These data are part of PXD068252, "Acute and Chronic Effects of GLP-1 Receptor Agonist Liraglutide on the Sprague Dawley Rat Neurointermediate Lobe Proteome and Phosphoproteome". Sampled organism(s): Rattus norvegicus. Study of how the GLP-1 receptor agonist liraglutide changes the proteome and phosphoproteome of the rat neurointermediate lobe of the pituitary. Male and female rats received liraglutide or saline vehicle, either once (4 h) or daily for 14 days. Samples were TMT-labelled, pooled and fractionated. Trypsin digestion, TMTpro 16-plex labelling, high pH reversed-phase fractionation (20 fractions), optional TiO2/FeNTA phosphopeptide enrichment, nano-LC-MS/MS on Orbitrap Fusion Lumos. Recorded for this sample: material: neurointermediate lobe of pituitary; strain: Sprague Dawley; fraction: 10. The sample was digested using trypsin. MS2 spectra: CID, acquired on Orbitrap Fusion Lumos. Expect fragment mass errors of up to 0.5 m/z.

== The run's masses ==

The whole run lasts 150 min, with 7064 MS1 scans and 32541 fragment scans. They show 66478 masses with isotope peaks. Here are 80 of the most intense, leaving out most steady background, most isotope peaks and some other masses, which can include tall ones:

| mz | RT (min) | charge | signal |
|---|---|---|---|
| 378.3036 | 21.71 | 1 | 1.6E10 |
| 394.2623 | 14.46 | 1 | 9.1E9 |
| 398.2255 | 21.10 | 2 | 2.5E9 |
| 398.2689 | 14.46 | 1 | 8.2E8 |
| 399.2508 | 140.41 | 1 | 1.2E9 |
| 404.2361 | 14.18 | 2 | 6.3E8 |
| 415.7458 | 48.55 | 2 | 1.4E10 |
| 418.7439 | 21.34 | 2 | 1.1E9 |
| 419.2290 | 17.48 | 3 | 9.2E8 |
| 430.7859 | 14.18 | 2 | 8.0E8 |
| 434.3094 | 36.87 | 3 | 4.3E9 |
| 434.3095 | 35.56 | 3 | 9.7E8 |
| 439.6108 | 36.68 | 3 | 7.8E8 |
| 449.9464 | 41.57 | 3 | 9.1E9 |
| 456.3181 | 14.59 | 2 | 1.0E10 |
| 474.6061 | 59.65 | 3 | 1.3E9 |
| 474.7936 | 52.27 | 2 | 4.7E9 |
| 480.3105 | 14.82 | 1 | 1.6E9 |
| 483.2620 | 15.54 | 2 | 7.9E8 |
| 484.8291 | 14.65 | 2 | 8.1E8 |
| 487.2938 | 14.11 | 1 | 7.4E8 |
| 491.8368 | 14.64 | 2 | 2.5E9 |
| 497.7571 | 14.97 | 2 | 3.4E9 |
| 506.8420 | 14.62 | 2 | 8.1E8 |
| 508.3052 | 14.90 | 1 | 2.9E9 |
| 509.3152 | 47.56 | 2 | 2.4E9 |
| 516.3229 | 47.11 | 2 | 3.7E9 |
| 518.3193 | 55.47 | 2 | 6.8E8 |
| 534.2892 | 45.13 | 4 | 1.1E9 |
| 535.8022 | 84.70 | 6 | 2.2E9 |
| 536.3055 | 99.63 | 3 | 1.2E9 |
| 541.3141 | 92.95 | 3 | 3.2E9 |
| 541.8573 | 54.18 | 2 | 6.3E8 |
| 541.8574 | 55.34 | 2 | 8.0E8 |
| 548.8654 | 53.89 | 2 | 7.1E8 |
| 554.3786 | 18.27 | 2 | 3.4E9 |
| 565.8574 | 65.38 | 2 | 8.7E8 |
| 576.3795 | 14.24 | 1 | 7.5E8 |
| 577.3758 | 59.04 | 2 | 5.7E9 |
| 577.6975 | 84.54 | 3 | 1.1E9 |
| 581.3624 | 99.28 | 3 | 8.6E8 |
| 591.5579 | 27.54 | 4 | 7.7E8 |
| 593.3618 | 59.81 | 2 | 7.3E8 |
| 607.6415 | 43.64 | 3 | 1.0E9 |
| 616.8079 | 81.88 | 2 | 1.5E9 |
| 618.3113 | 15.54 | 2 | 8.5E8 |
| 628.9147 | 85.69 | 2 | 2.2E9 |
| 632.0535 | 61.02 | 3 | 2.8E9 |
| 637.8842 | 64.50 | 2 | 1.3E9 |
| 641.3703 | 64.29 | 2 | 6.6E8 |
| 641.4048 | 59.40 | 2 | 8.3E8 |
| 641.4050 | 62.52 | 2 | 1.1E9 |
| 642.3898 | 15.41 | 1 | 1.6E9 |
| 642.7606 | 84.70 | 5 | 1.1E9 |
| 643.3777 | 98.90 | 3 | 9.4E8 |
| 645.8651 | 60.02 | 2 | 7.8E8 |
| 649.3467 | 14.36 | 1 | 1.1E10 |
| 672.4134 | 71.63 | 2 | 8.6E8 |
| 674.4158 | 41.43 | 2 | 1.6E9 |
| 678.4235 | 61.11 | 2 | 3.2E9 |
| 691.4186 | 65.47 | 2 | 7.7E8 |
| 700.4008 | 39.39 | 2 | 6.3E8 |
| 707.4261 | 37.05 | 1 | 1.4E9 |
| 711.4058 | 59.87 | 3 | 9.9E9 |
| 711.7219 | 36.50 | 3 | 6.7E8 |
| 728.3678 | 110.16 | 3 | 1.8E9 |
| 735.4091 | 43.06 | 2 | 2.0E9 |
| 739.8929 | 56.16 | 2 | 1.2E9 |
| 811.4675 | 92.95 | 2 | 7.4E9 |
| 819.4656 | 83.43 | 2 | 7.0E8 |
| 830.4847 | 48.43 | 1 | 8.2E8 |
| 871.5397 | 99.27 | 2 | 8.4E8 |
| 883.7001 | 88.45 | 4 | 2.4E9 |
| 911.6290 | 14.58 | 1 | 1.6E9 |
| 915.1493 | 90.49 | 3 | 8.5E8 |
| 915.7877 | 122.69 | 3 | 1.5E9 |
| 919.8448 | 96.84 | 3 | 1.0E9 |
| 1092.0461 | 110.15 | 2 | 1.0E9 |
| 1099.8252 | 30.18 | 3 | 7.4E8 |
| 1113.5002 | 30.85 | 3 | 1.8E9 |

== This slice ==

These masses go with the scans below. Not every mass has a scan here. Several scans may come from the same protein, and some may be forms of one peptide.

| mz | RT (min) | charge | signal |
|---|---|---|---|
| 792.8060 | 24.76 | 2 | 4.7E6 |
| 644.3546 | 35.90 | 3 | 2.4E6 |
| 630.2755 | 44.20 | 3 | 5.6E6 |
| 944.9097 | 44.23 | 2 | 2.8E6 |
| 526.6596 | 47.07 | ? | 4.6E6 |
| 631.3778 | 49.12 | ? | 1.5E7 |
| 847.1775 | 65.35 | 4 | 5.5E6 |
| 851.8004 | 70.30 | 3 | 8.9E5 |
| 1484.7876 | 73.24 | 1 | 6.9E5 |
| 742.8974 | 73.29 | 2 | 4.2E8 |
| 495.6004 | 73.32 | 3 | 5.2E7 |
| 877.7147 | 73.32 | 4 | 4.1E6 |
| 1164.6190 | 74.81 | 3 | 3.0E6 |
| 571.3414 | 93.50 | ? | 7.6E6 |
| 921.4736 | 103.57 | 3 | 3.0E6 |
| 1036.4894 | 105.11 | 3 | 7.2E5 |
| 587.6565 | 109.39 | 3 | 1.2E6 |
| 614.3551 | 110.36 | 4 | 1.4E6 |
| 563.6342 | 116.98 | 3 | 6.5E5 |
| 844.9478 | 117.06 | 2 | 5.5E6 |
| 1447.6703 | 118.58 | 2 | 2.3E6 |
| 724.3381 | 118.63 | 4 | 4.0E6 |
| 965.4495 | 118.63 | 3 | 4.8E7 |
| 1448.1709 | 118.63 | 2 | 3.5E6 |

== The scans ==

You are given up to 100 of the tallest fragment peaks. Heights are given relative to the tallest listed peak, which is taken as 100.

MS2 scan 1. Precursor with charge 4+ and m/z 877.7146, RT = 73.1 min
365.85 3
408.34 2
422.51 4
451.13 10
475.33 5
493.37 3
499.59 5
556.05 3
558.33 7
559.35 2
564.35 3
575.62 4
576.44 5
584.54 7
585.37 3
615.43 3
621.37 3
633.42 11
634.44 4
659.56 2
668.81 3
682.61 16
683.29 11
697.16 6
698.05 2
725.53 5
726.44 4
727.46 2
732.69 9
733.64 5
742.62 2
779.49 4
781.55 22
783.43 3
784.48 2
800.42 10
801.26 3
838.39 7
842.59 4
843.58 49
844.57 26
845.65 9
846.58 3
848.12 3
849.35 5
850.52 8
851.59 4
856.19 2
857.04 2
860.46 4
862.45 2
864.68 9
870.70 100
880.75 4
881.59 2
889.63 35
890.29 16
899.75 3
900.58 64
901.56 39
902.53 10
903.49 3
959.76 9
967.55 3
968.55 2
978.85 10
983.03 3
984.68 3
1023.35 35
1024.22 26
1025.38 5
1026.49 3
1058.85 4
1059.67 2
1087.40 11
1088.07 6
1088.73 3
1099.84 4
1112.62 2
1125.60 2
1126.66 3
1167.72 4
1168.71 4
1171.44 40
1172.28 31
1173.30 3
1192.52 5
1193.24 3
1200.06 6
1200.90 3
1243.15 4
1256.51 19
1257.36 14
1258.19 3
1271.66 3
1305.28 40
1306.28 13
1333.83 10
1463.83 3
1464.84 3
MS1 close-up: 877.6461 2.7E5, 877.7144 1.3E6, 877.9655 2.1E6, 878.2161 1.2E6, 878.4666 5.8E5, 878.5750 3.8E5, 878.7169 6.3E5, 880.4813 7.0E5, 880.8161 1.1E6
Plausible peptides: not identified

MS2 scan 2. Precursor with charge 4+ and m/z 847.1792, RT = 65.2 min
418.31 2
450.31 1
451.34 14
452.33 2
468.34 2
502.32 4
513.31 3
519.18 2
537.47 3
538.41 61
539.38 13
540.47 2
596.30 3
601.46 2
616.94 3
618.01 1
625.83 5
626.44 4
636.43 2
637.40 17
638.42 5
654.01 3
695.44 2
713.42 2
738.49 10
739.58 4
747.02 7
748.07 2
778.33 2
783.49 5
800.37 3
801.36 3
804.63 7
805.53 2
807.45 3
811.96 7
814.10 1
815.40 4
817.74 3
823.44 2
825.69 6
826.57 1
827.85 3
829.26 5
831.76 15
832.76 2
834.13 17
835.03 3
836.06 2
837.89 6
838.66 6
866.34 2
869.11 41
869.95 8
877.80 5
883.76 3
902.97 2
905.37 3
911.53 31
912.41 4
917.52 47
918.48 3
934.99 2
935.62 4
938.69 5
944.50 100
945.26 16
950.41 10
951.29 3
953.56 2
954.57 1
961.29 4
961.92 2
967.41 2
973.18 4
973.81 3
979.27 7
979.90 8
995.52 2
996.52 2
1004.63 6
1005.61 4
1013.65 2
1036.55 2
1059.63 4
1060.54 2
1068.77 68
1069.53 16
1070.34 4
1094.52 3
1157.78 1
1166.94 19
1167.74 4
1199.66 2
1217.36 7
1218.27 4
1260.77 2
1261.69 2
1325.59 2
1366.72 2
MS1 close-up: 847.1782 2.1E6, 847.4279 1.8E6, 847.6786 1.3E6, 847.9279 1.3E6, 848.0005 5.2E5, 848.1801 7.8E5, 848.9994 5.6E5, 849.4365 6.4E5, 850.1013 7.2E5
Plausible peptides:
* [TMTpro]-DAQSLSEDRGEDEPSSQPVTSQTVSK[TMTpro], probability 99%
Source protein: Torsin-1A-interacting protein 1 (Tor1aip1, Q5PQX1)
Peak annotations: b17(2+) 1068.77, y2 538.41, b14(2+) 917.52, b13(2+) 869.11, b19(2+) 1166.94, y3 637.40, y1 451.34, y2 iso1 539.38, y4 738.49, b16(2+) 1004.63, y13(2+) 825.69, y3 iso1 638.42, y4 iso1 739.58, b21(2+) 1260.77, y1 iso1 452.33

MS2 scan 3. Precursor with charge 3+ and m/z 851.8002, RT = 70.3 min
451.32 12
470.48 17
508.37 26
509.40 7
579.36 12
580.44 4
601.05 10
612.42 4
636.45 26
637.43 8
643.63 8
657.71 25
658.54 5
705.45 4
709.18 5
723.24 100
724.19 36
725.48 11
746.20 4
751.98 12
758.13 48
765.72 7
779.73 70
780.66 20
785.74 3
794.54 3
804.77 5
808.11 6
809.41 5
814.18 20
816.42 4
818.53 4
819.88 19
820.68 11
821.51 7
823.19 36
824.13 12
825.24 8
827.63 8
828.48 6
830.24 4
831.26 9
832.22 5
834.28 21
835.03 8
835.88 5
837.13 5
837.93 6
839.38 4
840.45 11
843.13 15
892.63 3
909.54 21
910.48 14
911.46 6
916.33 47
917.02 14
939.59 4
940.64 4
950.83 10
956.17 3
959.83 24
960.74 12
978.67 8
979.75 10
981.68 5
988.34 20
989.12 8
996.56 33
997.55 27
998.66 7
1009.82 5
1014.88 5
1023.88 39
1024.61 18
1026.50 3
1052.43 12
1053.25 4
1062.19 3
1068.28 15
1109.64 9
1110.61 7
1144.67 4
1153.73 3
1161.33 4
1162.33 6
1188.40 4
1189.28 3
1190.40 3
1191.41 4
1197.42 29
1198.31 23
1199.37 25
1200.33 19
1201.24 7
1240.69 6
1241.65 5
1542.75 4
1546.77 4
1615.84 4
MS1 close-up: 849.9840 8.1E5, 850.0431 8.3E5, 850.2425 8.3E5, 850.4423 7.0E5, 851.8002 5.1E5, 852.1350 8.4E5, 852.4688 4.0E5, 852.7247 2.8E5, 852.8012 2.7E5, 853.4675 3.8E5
Plausible peptides:
* [TMTpro]-SK[TMTpro]DTC[Carbamidomethyl]IMISGESGAGK[TMTpro], probability 99%
Source protein: Unconventional myosin-Id (Myo1d, Q63357)
Peak annotations: b7(2+) 723.24, b8(2+) 779.73, b11(2+) 916.33, b14(2+) 1023.88, b9(2+) 823.19, y8 996.56, y2 508.37, y4 636.45, b6(2+) 657.71, b12(2+) 959.83, y7 909.54, b9-H2O(2+) 814.18, b13(2+) 988.34, b3(2+) 470.48, y7 iso1 910.48, b15(2+) 1052.43, y3 579.36, y1 451.32, b5(2+) 601.05, y9 1109.64, y4 iso1 637.43, y9 iso1 1110.61, y2 iso1 509.40, y13(2+) 808.11, y10 1240.69, y10 iso1 1241.65, b3 939.59, y3 iso1 580.44, y5-H2O 705.45

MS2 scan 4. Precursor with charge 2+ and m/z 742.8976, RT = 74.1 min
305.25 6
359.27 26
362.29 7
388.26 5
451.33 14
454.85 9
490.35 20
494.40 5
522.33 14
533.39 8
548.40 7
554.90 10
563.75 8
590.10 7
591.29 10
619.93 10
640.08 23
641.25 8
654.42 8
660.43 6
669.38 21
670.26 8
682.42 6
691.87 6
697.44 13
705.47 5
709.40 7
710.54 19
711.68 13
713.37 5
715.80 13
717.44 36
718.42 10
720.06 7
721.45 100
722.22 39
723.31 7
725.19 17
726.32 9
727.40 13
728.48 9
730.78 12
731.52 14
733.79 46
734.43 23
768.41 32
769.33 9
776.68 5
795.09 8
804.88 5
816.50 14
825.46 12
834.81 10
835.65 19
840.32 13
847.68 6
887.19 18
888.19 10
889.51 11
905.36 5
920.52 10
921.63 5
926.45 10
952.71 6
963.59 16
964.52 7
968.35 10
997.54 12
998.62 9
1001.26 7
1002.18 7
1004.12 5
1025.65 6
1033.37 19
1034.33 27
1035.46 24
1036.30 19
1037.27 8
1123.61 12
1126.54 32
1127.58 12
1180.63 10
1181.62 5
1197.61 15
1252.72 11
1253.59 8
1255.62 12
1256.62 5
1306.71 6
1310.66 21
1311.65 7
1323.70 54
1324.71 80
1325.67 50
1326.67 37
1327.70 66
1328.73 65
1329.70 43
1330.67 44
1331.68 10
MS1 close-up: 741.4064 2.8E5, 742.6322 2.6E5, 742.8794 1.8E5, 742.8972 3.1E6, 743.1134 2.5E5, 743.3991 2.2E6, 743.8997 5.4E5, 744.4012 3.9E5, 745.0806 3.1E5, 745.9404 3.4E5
Plausible peptides:
* [TMTpro]-GC[Carbamidomethyl]FVGTAEALR, probability 99%
Source protein: Oxytocin-neurophysin 1 (Oxt, P01179)
Peak annotations: parent-H2O(2+) 733.79, y7 717.44, b8 1126.54, b4 768.41, y3 359.27, b10 1310.66, b3 669.38, y9 963.59, b9 1197.61, b2 522.33, y8 816.50, b5 825.46, y10 1123.61, b7 997.54, b8 iso1 1127.58, b6 926.45, y7 iso1 718.42, b4 iso1 769.33, b7 iso1 998.62, b3 iso1 670.26, y9 iso1 964.52, b1 362.29, b10 iso1 1311.65, y6 660.43, a2 494.40

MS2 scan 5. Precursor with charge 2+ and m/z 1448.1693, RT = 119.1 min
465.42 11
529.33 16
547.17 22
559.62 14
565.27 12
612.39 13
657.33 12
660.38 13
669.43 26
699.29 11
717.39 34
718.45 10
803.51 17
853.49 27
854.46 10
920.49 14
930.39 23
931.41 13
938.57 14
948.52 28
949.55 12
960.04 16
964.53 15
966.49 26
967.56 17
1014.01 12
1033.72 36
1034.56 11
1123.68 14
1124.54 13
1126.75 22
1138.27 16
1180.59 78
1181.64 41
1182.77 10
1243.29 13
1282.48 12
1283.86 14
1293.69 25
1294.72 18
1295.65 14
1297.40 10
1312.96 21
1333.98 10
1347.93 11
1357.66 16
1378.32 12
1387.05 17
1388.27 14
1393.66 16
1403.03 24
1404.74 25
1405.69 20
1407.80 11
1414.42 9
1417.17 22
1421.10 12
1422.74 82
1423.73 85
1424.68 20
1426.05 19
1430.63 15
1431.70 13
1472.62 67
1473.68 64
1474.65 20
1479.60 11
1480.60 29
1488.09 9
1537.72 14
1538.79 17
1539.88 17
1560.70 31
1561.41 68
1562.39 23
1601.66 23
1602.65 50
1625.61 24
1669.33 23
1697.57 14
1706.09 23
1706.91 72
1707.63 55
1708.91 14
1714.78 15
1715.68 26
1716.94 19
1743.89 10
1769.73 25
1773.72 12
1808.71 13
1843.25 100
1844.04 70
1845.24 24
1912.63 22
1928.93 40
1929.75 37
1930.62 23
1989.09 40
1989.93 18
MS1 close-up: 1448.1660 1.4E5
Plausible peptides:
* [TMTpro]-C[Carbamidomethyl]FGPSIC[Carbamidomethyl]C[Carbamidomethyl]ADELGC[Carbamidomethyl]FVGTAEALR isolated at M+1, probability 99%
Source protein: Oxytocin-neurophysin 1 (Oxt, P01179)
Peak annotations: y13 iso1 1423.73, y13 1422.74, y11 1180.59, b10 1472.62, b10 iso1 1473.68, y11 iso1 1181.64, y17 1928.93, y17 iso1 1929.75, y7 717.39, b6-H2O 948.52, b5 853.49, b6 966.49, b3 669.43, y12 1293.69, y13-H2O 1404.74, b11 1601.66, y12 iso1 1294.72, b6 iso1 967.56, y14 iso1 1538.79, b9 1357.66, b12 1714.78, y14 1537.72, a6 938.57, y10 1123.68, b2 612.39, y6 660.38, b6-H2O iso1 949.55, y7 iso1 718.45, b5 iso1 854.46

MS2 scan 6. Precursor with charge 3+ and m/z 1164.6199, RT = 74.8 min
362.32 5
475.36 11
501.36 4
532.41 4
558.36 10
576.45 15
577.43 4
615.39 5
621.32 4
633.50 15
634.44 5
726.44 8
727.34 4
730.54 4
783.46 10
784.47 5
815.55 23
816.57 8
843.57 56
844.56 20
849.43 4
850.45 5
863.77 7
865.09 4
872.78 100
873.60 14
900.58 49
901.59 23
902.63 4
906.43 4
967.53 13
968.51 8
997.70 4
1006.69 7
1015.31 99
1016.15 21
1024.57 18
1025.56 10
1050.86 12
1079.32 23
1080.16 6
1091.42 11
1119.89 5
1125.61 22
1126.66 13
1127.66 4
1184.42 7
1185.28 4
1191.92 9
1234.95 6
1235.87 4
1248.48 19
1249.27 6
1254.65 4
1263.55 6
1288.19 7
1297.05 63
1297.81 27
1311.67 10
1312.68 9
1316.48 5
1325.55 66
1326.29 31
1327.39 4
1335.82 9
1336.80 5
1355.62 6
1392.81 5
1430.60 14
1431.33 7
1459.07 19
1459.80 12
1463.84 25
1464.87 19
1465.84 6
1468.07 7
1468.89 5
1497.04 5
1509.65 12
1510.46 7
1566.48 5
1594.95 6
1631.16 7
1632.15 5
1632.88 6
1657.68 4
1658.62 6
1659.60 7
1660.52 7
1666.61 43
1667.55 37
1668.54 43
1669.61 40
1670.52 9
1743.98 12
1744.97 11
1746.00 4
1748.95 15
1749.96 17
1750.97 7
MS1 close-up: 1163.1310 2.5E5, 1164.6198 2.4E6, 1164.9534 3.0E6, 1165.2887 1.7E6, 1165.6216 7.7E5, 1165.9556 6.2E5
Plausible peptides:
* [TMTpro]-GLTGPIGPP[Oxidation]GPAGAP[Oxidation]GDK[TMTpro]GETGPSGPAGPTGAR, probability 70%
Source protein: Collagen alpha-1(I) chain (Col1a1, P02454), if the peptide is right
Peak annotations: y16(2+) 872.78, y19(2+) 1015.31, y27(2+) 1325.55, y26(2+) 1297.05, b6 843.57, b7 900.58, b14 1463.84, y21(2+) 1079.32, b7 iso1 901.59, a6 815.55, y13 1125.61, b6 iso1 844.56, y30(2+) or b27-H2O(2+) 1459.07, b14 iso1 1464.87, y25(2+) 1248.48, y12 1024.57, b17 iso1 1749.96, b4 633.50, b3 576.45, b17 1748.95, y29(2+) 1430.60, y13 iso1 1126.66, y11 967.53, y16 1743.98, y20(2+) 1050.86, y31(2+) 1509.65, y16 iso1 1744.97, b18(2+) 1091.42, b2 475.36, y6 558.36, y9 783.46, y15 1311.67, y12 iso1 1025.56, y15 iso1 1312.68, y24(2+) 1191.92, b12 1335.82, y8 726.44, y11 iso1 968.51, b20(2+) 1184.42, b32(2+) 1659.60, b21(2+) 1234.95, b13 1392.81, b4-H2O 615.39, b12 iso1 1336.80, b1 362.32, b19(2+) 1119.89, b4 iso1 634.44, y9 iso1 784.47, y14 1254.65, b3 iso1 577.43, b8 997.70, y8 iso1 727.34, b5 730.54, y5 501.36

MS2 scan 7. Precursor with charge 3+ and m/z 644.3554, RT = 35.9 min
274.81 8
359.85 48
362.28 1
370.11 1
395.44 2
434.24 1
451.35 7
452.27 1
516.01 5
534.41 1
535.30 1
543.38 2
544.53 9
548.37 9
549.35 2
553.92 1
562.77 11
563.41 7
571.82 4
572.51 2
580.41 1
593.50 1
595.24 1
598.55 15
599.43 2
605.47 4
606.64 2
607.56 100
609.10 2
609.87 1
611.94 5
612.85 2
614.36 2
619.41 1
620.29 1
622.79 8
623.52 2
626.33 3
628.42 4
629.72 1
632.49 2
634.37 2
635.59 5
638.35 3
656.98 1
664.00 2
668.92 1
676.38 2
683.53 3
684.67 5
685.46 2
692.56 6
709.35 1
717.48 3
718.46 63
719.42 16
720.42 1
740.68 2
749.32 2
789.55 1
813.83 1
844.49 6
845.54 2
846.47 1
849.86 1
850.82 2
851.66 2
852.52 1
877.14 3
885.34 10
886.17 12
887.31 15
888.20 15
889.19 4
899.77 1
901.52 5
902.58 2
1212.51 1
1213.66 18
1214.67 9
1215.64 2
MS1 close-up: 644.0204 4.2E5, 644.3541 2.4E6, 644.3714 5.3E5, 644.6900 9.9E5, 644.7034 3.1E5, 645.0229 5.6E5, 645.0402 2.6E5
Plausible peptides:
* [TMTpro]-GP[Oxidation]SGPQGPSGAP[Oxidation]GPK[TMTpro], probability 70%
Source protein: Collagen alpha-1(I) chain (Col1a1, P02454), if the peptide is right
Peak annotations: b11(2+) 607.56, y4 718.46, y4(2+) 359.85, b11 1213.66, y4 iso1 719.42, b11-H2O(2+) 598.55, b10-H2O(2+) 562.77, y2 548.37, b11 iso1 1214.67, y9(2+) 544.53, y2(2+) 274.81, y1 451.35, b13(2+) 692.56, b6 844.49, y8(2+) 516.01, b7 901.52, b10(2+) 571.82, y3 605.47, parent-H2O(3+) 638.35, b13-H2O(2+) 683.53, b12(2+) 664.00, b7 iso1 902.58, y3 iso1 606.64, b6 iso1 845.54, y2 iso1 549.35, y1 iso1 452.27

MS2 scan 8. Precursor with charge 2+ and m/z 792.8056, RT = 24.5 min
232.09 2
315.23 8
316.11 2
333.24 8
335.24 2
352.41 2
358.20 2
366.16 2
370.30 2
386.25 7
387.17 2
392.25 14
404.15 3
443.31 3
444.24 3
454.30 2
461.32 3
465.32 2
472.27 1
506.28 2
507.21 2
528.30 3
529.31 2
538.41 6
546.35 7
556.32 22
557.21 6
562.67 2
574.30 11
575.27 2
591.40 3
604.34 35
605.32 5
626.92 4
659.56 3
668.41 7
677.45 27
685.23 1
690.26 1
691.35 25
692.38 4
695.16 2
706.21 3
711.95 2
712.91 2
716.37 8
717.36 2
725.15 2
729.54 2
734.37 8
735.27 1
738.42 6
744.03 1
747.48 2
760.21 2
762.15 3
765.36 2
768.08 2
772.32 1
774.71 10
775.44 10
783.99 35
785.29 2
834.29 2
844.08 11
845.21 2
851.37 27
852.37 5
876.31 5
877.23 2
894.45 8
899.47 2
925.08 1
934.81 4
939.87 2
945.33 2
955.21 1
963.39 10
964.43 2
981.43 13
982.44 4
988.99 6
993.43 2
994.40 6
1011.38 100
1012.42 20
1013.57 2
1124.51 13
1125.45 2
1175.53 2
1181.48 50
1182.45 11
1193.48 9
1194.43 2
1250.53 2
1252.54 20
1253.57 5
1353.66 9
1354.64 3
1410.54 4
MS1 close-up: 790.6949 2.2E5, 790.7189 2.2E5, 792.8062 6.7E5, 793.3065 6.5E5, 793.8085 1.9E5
Plausible peptides:
* C[Carbamidomethyl]ATAGIC[Carbamidomethyl]C[Carbamidomethyl]SPDGC[Carbamidomethyl]R, probability 99%
Source protein: Oxytocin-neurophysin 1 (Oxt, P01179)
Peak annotations: y8 1011.38, y10 1181.48, y5 604.34, parent-H2O(2+) 783.99, y7 851.37, y12(2+) 677.45, y6 691.35, b6-H2O 556.32, y11 1252.54, y8 iso1 1012.42, y3 392.25, b9 981.43, y9 1124.51, y10 iso1 1182.45, b6 574.30, b9-H2O 963.39, b11 1193.48, y12 1353.66, b3-H2O 315.23, b7 734.37, b8 894.45, b3 333.24, b7-H2O 716.37, b4-H2O 386.25, a6 546.35, b6-H2O iso1 557.21, y8-NH3 994.40, y11 iso1 1253.57, b8-H2O 876.31, y5 iso1 605.32, y7 iso1 852.37, b13 1410.54, y6 iso1 692.38, y11(2+) 626.92, b9 iso1 982.44, b5-H2O 443.31, y10(2+) 591.40, y12 iso1 1354.64, b4 404.15, b5 461.32, y9 iso1 1125.45, y8(2+) 506.28, y13(2+) 712.91, y2 335.24, b11 iso1 1194.43, b9-H2O iso1 964.43, b4-H2O iso1 387.17, b6 iso1 575.27, b8-H2O iso1 877.23, b12 1250.53, b7 iso1 735.27

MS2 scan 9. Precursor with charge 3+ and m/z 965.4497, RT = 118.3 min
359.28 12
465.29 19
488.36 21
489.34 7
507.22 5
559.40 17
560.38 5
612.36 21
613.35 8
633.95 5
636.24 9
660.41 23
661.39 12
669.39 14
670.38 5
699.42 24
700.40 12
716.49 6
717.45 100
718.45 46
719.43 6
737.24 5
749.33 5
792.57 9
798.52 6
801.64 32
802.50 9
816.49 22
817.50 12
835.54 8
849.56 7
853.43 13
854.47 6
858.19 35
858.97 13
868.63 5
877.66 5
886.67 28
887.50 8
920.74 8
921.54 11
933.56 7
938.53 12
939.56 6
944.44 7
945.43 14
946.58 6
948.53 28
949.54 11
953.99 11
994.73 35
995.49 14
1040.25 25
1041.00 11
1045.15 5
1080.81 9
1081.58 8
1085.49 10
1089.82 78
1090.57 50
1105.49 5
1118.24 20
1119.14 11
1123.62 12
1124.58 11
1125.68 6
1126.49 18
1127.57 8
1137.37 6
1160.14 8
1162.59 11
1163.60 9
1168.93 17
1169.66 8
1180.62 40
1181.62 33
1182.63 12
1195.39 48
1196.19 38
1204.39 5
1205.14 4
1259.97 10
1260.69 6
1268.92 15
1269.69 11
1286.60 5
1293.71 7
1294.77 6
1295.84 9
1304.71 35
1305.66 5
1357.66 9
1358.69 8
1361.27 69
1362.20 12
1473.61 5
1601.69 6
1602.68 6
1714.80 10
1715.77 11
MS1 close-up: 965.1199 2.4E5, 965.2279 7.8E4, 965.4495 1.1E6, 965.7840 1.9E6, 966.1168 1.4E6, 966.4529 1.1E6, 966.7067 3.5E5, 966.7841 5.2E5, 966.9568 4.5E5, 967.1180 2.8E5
Relative to scan 4, the neutral mass is about 1409.55 Da heavier. Recurring here: scan 4's y3, y6, y7, y8 and y10.
Plausible peptides:
* [TMTpro]-C[Carbamidomethyl]FGPSIC[Carbamidomethyl]C[Carbamidomethyl]ADELGC[Carbamidomethyl]FVGTAEALR, probability 99%
Source protein: Oxytocin-neurophysin 1 (Oxt, P01179)
Peak annotations: y7 717.45, b16(2+) 1089.82, b19-H2O(2+) 1195.39, y7 iso1 718.45, y11 1180.62, b12(2+) 858.19, y11 iso1 1181.62, b11(2+) 801.64, b13(2+) 886.67, b6-H2O 948.53, b15(2+) 1040.25, y7-H2O 699.42, y6 660.41, y8 816.49, y4 488.36, b2 612.36, b17(2+) 1118.24, b1 465.29, b7 1126.49, y5 559.40, b18(2+) 1168.93, b20(2+) 1268.92, b3 669.39, b5 853.43, y10 1123.62, y8 iso1 817.50, y3 359.28, y6 iso1 661.39, a6 938.53, b6-H2O iso1 949.54, y11-H2O 1162.59, b12 iso1 1715.77, y10 iso1 1124.58, b12 1714.80, y11-H2O iso1 1163.60, b11-H2O(2+) 792.57, b9 1357.66, b9 iso1 1358.69, b5-H2O 835.54, b7 iso1 1127.57, b2 iso1 613.35, y12 1293.71, y4 iso1 489.34, y12 iso1 1294.77, b11 iso1 1602.68, y8-H2O 798.52, b11 1601.69, b5 iso1 854.47, y5 iso1 560.38, b3 iso1 670.38, b8 1286.60

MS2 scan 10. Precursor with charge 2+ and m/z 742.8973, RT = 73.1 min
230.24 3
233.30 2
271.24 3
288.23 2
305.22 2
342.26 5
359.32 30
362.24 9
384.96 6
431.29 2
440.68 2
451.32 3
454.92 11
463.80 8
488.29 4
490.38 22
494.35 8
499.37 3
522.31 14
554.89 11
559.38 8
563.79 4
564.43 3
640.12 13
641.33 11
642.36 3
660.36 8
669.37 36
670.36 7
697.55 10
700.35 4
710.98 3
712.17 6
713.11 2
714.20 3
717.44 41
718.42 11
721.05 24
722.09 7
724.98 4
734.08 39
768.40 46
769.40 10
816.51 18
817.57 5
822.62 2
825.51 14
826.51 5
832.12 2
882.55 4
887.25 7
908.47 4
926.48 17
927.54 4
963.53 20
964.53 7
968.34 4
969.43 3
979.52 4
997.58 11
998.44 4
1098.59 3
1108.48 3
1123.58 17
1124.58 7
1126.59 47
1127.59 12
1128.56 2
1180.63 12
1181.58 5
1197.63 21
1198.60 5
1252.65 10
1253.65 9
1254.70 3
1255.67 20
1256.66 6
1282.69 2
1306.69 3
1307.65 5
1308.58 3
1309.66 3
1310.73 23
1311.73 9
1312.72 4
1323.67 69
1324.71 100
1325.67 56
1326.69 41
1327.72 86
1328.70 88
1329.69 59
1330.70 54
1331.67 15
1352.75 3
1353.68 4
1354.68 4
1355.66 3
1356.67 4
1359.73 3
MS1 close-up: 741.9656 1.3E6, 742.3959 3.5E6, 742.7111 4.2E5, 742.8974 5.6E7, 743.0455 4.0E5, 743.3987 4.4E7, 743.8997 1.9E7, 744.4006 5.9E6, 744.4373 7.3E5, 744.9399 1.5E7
The same precursor as scan 4. The peaks in common include that scan's b9, b10, y3, y6, y7, y8, y9 and y10.
Plausible peptides:
* [TMTpro]-GC[Carbamidomethyl]FVGTAEALR, probability 99%
Source protein: Oxytocin-neurophysin 1 (Oxt, P01179)
Peak annotations: b8 1126.59, b4 768.40, y7 717.44, parent-H2O(2+) 734.08, b3 669.37, y3 359.32, b10 1310.73, b9 1197.63, y9 963.53, y8 816.51, b6 926.48, y10 1123.58, b2 522.31, b5 825.51, b8 iso1 1127.59, b7 997.58, y7 iso1 718.42, b4 iso1 769.40, b10 iso1 1311.73, b1 362.24, a2 494.35, y6 660.36, y5 559.38, y9 iso1 964.53, b3 iso1 670.36, y10 iso1 1124.58, y8 iso1 817.57, b9 iso1 1198.60, y3-NH3 342.26, b5 iso1 826.51, y4 488.29, b7-H2O 979.52, b6 iso1 927.54, b7 iso1 998.44, y7-NH3 700.35, b6-H2O 908.47, a8 1098.59, a10 1282.69, y2 288.23

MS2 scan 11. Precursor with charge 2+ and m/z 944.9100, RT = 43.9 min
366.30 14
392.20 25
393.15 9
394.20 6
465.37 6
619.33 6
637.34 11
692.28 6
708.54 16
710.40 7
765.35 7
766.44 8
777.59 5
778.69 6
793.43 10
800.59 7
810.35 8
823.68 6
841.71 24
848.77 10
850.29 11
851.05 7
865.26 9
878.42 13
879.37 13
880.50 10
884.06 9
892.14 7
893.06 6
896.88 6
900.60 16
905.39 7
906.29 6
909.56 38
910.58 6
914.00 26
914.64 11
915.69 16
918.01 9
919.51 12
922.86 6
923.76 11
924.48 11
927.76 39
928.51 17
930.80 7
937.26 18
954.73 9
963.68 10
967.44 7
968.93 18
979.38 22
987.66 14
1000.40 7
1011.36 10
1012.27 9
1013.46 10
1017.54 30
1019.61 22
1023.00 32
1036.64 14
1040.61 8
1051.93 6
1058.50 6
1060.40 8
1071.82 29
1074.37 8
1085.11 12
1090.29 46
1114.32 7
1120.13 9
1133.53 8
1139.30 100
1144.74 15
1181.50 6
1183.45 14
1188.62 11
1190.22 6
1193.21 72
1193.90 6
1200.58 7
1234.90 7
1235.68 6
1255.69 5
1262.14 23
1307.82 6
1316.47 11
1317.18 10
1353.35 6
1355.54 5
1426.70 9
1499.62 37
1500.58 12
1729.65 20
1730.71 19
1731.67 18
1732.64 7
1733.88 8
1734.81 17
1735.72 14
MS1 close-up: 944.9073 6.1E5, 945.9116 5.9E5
Against scan 8, this peptide measures about 304.21 Da heavier. Shared peaks include scan 8's y3, y8, y10 and y12. Shifted by that mass: that scan's b3 to 637.34, b4 to 708.54, b5 to 765.35, b6 to 878.42.
Plausible peptides:
* [TMTpro]-C[Carbamidomethyl]ATAGIC[Carbamidomethyl]C[Carbamidomethyl]SPDGC[Carbamidomethyl]R, probability 90%
Source protein: Oxytocin-neurophysin 1 (Oxt, P01179)
Peak annotations: y3 392.20, b4 708.54, b6 878.42, b3 637.34, y8 1011.36, y3 iso1 393.15, b5 765.35, b3-H2O 619.33, y12 1353.35, b1 465.37, y10 1181.50

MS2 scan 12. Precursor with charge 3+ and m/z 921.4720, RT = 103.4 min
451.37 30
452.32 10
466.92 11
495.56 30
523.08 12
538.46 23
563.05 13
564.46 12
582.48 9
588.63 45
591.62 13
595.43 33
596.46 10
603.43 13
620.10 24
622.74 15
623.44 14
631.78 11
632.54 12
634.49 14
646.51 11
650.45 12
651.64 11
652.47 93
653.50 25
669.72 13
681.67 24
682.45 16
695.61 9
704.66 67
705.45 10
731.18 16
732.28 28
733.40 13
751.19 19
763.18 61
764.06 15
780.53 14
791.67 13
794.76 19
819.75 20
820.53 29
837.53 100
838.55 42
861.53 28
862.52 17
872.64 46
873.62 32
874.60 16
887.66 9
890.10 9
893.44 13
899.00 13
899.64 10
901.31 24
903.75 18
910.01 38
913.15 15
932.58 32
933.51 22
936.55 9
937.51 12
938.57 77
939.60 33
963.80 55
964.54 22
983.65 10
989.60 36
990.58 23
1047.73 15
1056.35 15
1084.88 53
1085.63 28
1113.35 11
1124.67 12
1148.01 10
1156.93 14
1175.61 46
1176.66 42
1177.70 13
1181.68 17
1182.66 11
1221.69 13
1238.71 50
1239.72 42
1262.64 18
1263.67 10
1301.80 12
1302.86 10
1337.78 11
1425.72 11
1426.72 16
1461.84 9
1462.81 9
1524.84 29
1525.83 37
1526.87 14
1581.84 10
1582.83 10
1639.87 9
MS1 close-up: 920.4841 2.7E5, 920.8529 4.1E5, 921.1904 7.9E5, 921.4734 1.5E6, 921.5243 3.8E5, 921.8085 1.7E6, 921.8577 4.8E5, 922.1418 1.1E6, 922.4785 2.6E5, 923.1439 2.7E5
Plausible peptides:
* [TMTpro]-GQIEEAGWSYVGGWTGQGGSK[TMTpro], probability 99%
Source protein: ATP-dependent 6-phosphofructokinase, muscle type (Pfkm, P47858)
Peak annotations: y6 837.53, y4 652.47, y7 938.57, b11(2+) 763.18, b15(2+) 963.80, b18(2+) 1084.88, y10 1238.71, b8 1175.61, b8 iso1 1176.66, y6 iso1 838.55, y10 iso1 1239.72, b7 989.60, y7 iso1 939.60, y3 595.43, b6 932.58, y1 451.37, b11 1524.84, b5 861.53, y4 iso1 653.50, y10(2+) 620.10, b7 iso1 990.58, y2 538.46, b6 iso1 933.51, y12(2+) 751.19, y13(2+) 794.76, b9 1262.64, y9 1181.68, b5 iso1 862.52, b17(2+) 1056.35, b14(2+) 913.15, y5 780.53, b12(2+) 791.67, b3 603.43, y8(2+) 563.05, y11(2+) 669.72, y9(2+) 591.62, y10-NH3 1221.69, y8 1124.67, b10 1425.72, b19(2+) 1113.35, y11 1337.78, y9 iso1 1182.66, b9 iso1 1263.67, b12 iso1 1582.83, y1 iso1 452.32, b12 1581.84, y3 iso1 596.46, y14(2+) 887.66

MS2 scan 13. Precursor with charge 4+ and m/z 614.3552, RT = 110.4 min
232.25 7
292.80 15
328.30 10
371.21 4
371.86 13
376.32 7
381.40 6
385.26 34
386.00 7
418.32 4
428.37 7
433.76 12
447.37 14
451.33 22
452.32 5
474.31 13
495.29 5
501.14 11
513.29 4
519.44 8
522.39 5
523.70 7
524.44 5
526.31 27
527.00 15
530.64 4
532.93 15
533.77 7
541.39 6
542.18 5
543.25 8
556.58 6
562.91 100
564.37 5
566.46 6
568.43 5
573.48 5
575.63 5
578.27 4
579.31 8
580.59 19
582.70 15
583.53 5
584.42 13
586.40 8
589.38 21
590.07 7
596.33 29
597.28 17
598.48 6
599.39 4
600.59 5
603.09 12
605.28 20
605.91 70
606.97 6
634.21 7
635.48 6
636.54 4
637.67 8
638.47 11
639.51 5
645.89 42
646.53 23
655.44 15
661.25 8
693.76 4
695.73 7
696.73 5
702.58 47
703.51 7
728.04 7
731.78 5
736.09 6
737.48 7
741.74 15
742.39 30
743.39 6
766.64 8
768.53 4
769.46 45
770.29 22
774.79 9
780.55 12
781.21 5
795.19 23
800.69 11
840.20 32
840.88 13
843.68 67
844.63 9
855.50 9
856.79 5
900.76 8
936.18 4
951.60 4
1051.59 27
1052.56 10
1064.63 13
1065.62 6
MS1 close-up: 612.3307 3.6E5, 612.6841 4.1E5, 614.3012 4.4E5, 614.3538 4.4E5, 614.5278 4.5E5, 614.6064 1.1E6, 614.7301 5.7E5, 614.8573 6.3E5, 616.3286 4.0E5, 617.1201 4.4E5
Plausible peptides:
* [TMTpro]-AAHANPPTLLLPVIHMLEGR, probability 99%
Source protein: Mannosyl-oligosaccharide glucosidase (Mogs, O88941)
Peak annotations: y15(3+) 562.91, y15(2+) 843.68, b11(2+) 702.58, b5 769.46, b10(2+) 645.89, b5(2+) 385.26, y6 742.39, y9 1051.59, y9(2+) 526.31, y14(2+) 795.19, b5 iso1 770.29, b9(2+) 589.38, y5 605.28, b8(2+) 532.93, b4 655.44, b3(2+) 292.80, b2 447.37, y6(2+) 371.86, b8 1064.63, b3 584.42, y4 474.31, b6(2+) 433.76, b13(2+) 800.69, y9 iso1 1052.56, b4(2+) 328.30, y7 855.50, y16(2+) 900.76, y2 232.25, b1 376.32, y6 iso1 743.39, b8 iso1 1065.62, y17(2+) 936.18

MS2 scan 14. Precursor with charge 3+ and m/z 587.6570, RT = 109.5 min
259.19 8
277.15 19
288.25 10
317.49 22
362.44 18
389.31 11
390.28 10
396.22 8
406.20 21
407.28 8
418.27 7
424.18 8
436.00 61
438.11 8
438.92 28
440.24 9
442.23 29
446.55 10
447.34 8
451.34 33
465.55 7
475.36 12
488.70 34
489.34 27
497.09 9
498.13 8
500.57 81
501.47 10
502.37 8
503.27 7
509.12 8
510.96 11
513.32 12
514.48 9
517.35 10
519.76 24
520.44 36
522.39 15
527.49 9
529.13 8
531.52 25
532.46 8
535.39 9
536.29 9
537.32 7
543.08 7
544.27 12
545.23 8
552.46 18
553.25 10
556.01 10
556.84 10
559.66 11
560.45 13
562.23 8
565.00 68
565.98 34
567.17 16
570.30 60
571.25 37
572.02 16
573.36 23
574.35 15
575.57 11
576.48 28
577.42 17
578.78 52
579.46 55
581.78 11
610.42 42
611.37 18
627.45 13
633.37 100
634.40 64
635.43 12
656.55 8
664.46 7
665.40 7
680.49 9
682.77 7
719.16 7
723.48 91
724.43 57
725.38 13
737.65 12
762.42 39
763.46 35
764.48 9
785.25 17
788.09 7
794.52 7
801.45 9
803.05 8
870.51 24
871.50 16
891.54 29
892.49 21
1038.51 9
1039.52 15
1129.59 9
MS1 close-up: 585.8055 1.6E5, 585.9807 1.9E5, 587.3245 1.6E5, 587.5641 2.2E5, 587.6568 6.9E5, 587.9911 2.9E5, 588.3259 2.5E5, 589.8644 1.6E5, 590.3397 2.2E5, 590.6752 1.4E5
Plausible peptides:
* [TMTpro]-AAYIFEEPFTIR, probability 99%
Source protein: ATP-dependent 6-phosphofructokinase, muscle type (Pfkm, P47858)
Peak annotations: y5 633.37, b4 723.48, b6(2+) 500.57, b7(2+) 565.00, b3 610.42, y6 762.42, y7 891.54, y9(2+) 576.48, y8(2+) 519.76, b5 870.51, y7 iso1 892.49, b3 iso1 611.37, b5 iso1 871.50, b10(2+) 737.65, y3 389.31, parent-H2O(3+) 581.78, b7-H2O(2+) 556.01, y7(2+) 446.55, y2 288.25, y8 1038.51

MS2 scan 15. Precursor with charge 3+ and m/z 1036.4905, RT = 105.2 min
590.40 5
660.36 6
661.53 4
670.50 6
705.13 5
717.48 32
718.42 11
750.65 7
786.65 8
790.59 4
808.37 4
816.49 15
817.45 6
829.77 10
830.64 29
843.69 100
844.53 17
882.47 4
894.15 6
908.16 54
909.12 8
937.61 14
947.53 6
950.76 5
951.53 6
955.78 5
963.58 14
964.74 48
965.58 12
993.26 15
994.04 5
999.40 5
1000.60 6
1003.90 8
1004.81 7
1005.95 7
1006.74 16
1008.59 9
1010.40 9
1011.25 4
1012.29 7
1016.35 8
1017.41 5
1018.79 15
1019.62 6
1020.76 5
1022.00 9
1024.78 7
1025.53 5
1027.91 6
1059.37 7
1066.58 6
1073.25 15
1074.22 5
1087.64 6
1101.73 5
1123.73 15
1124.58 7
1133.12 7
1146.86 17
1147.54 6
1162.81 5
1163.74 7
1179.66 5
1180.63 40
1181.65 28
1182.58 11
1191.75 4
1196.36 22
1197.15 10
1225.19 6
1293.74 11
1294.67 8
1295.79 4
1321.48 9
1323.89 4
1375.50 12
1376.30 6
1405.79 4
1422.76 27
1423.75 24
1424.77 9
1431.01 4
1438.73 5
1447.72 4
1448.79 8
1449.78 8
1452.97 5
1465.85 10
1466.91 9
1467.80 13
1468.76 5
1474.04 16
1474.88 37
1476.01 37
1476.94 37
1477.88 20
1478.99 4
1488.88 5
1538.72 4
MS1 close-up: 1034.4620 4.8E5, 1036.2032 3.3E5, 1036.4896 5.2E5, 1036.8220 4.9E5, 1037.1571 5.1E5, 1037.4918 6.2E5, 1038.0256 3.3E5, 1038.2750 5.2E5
Relative to scan 9, this peptide measures about 213.12 Da heavier. Shared peaks include scan 9's y7, y8, y10, y11 and y12. Shifted by that mass, divided by the ion's charge: scan 9's b3 to 882.47 (b5 here), b5 to 1066.58 (b7 here), b11(2+) to 908.16 (b13(2+) here), b13(2+) to 993.26 (b15(2+) here), b15(2+) to 1146.86 (b17(2+) here).
Plausible peptides:
* [TMTpro]-GRC[Carbamidomethyl]FGPSIC[Carbamidomethyl]C[Carbamidomethyl]ADELGC[Carbamidomethyl]FVGTAEALR, probability 99%
Source protein: Oxytocin-neurophysin 1 (Oxt, P01179)
Peak annotations: b12(2+) 843.69, b13(2+) 908.16, b14(2+) or y17(2+) 964.74, y11 1180.63, y7 717.48, y11 iso1 1181.65, y13 1422.76, y13 iso1 1423.75, b18(2+) 1196.36, b17(2+) 1146.86, b15(2+) 993.26, b16(2+) 1073.25, y8 816.49, y10 1123.73, y9 963.58, b22(2+) 1375.50, y12 1293.74, y7 iso1 718.42, y12 iso1 1294.67, y10 iso1 1124.58, y8 iso1 817.45, b7 1066.58, b8 1179.66, b5 882.47

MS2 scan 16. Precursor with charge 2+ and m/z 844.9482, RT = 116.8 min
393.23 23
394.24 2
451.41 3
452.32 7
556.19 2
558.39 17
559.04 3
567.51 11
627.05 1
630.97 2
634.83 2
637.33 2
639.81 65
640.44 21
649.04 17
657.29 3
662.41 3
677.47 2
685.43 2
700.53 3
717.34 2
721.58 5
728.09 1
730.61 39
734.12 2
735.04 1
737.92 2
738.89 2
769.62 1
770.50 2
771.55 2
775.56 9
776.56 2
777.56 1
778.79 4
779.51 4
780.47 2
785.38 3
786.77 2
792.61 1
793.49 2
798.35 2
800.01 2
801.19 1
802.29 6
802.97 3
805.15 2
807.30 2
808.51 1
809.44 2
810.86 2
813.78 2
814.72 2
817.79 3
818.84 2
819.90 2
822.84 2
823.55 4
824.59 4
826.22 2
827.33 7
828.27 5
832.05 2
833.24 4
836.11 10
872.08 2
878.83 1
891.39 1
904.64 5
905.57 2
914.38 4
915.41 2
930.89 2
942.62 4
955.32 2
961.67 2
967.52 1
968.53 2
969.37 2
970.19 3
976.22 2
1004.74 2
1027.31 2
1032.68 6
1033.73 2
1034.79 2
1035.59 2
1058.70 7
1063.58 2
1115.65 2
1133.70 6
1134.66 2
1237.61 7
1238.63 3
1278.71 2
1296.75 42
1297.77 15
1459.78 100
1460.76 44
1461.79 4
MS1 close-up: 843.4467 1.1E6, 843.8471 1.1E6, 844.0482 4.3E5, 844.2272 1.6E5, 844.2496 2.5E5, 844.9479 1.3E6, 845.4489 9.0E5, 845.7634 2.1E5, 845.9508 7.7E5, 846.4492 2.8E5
Plausible peptides:
* [TMTpro]-FPLIEQTYYPN, probability 99%
Source protein: Synapsin-2 (Syn2, Q63537)
Peak annotations: b9 1459.78, b9 iso1 1460.76, b8 1296.75, y3 393.23, y5-NH3 640.44, b8 iso1 1297.77, parent-H2O(2+) 836.11, b4 775.56, b1 452.32, y10 1237.61, b7 1133.70, b6 1032.68, b5 904.64, y7 914.38, y6 785.38, y10 iso1 1238.63, y5 657.29, b3 662.41, y4 556.19, y3 iso1 394.24, b7-H2O 1115.65, b7 iso1 1134.66, y7 iso1 915.41, a6 1004.74, b4 iso1 776.56, b6 iso1 1033.73, b5 iso1 905.57

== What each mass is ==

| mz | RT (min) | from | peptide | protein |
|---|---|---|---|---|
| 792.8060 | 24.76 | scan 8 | C[Carbamidomethyl]ATAGIC[Carbamidomethyl]C[Carbamidomethyl]SPDGC[Carbamidomethyl]R | Oxt |
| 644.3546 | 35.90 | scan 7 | [TMTpro]-GP[Oxidation]SGPQGPSGAP[Oxidation]GPK[TMTpro] (uncertain) | Col1a1, if the peptide is right |
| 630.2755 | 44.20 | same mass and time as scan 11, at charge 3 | [TMTpro]-C[Carbamidomethyl]ATAGIC[Carbamidomethyl]C[Carbamidomethyl]SPDGC[Carbamidomethyl]R | Oxt |
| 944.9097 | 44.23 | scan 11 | [TMTpro]-C[Carbamidomethyl]ATAGIC[Carbamidomethyl]C[Carbamidomethyl]SPDGC[Carbamidomethyl]R | Oxt |
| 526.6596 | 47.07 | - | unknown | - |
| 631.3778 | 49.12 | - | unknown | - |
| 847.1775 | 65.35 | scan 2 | [TMTpro]-DAQSLSEDRGEDEPSSQPVTSQTVSK[TMTpro] | Tor1aip1 |
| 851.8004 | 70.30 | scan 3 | [TMTpro]-SK[TMTpro]DTC[Carbamidomethyl]IMISGESGAGK[TMTpro] | Myo1d |
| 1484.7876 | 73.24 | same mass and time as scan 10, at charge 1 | [TMTpro]-GC[Carbamidomethyl]FVGTAEALR | Oxt |
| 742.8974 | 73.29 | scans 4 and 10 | [TMTpro]-GC[Carbamidomethyl]FVGTAEALR | Oxt |
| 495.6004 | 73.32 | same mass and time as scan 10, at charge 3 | [TMTpro]-GC[Carbamidomethyl]FVGTAEALR | Oxt |
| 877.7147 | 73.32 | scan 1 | unknown | - |
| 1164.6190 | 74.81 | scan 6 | [TMTpro]-GLTGPIGPP[Oxidation]GPAGAP[Oxidation]GDK[TMTpro]GETGPSGPAGPTGAR (uncertain) | Col1a1, if the peptide is right |
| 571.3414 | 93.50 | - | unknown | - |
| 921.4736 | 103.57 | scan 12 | [TMTpro]-GQIEEAGWSYVGGWTGQGGSK[TMTpro] | Pfkm |
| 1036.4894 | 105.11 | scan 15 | [TMTpro]-GRC[Carbamidomethyl]FGPSIC[Carbamidomethyl]C[Carbamidomethyl]ADELGC[Carbamidomethyl]FVGTAEALR | Oxt |
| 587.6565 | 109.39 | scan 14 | [TMTpro]-AAYIFEEPFTIR | Pfkm |
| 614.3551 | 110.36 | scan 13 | [TMTpro]-AAHANPPTLLLPVIHMLEGR | Mogs |
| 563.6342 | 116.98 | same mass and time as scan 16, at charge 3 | [TMTpro]-FPLIEQTYYPN | Syn2 |
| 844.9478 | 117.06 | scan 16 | [TMTpro]-FPLIEQTYYPN | Syn2 |
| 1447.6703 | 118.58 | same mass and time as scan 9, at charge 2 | [TMTpro]-C[Carbamidomethyl]FGPSIC[Carbamidomethyl]C[Carbamidomethyl]ADELGC[Carbamidomethyl]FVGTAEALR | Oxt |
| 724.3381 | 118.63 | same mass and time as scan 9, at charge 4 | [TMTpro]-C[Carbamidomethyl]FGPSIC[Carbamidomethyl]C[Carbamidomethyl]ADELGC[Carbamidomethyl]FVGTAEALR | Oxt |
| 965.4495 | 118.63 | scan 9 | [TMTpro]-C[Carbamidomethyl]FGPSIC[Carbamidomethyl]C[Carbamidomethyl]ADELGC[Carbamidomethyl]FVGTAEALR | Oxt |
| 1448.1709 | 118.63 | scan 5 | [TMTpro]-C[Carbamidomethyl]FGPSIC[Carbamidomethyl]C[Carbamidomethyl]ADELGC[Carbamidomethyl]FVGTAEALR isolated at M+1 | Oxt |

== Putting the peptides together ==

- Scans 4, 5, 8, 9, 10, 11 and 15: 4 peptides of Oxytocin-neurophysin 1 (Oxt, P01179). These scans cover residues 50-74 and 98-111 of its 125 residues.
- Scans 12 and 14: 2 peptides of ATP-dependent 6-phosphofructokinase, muscle type (Pfkm, P47858). These scans cover residues 446-466 and 592-603 of its 780 residues.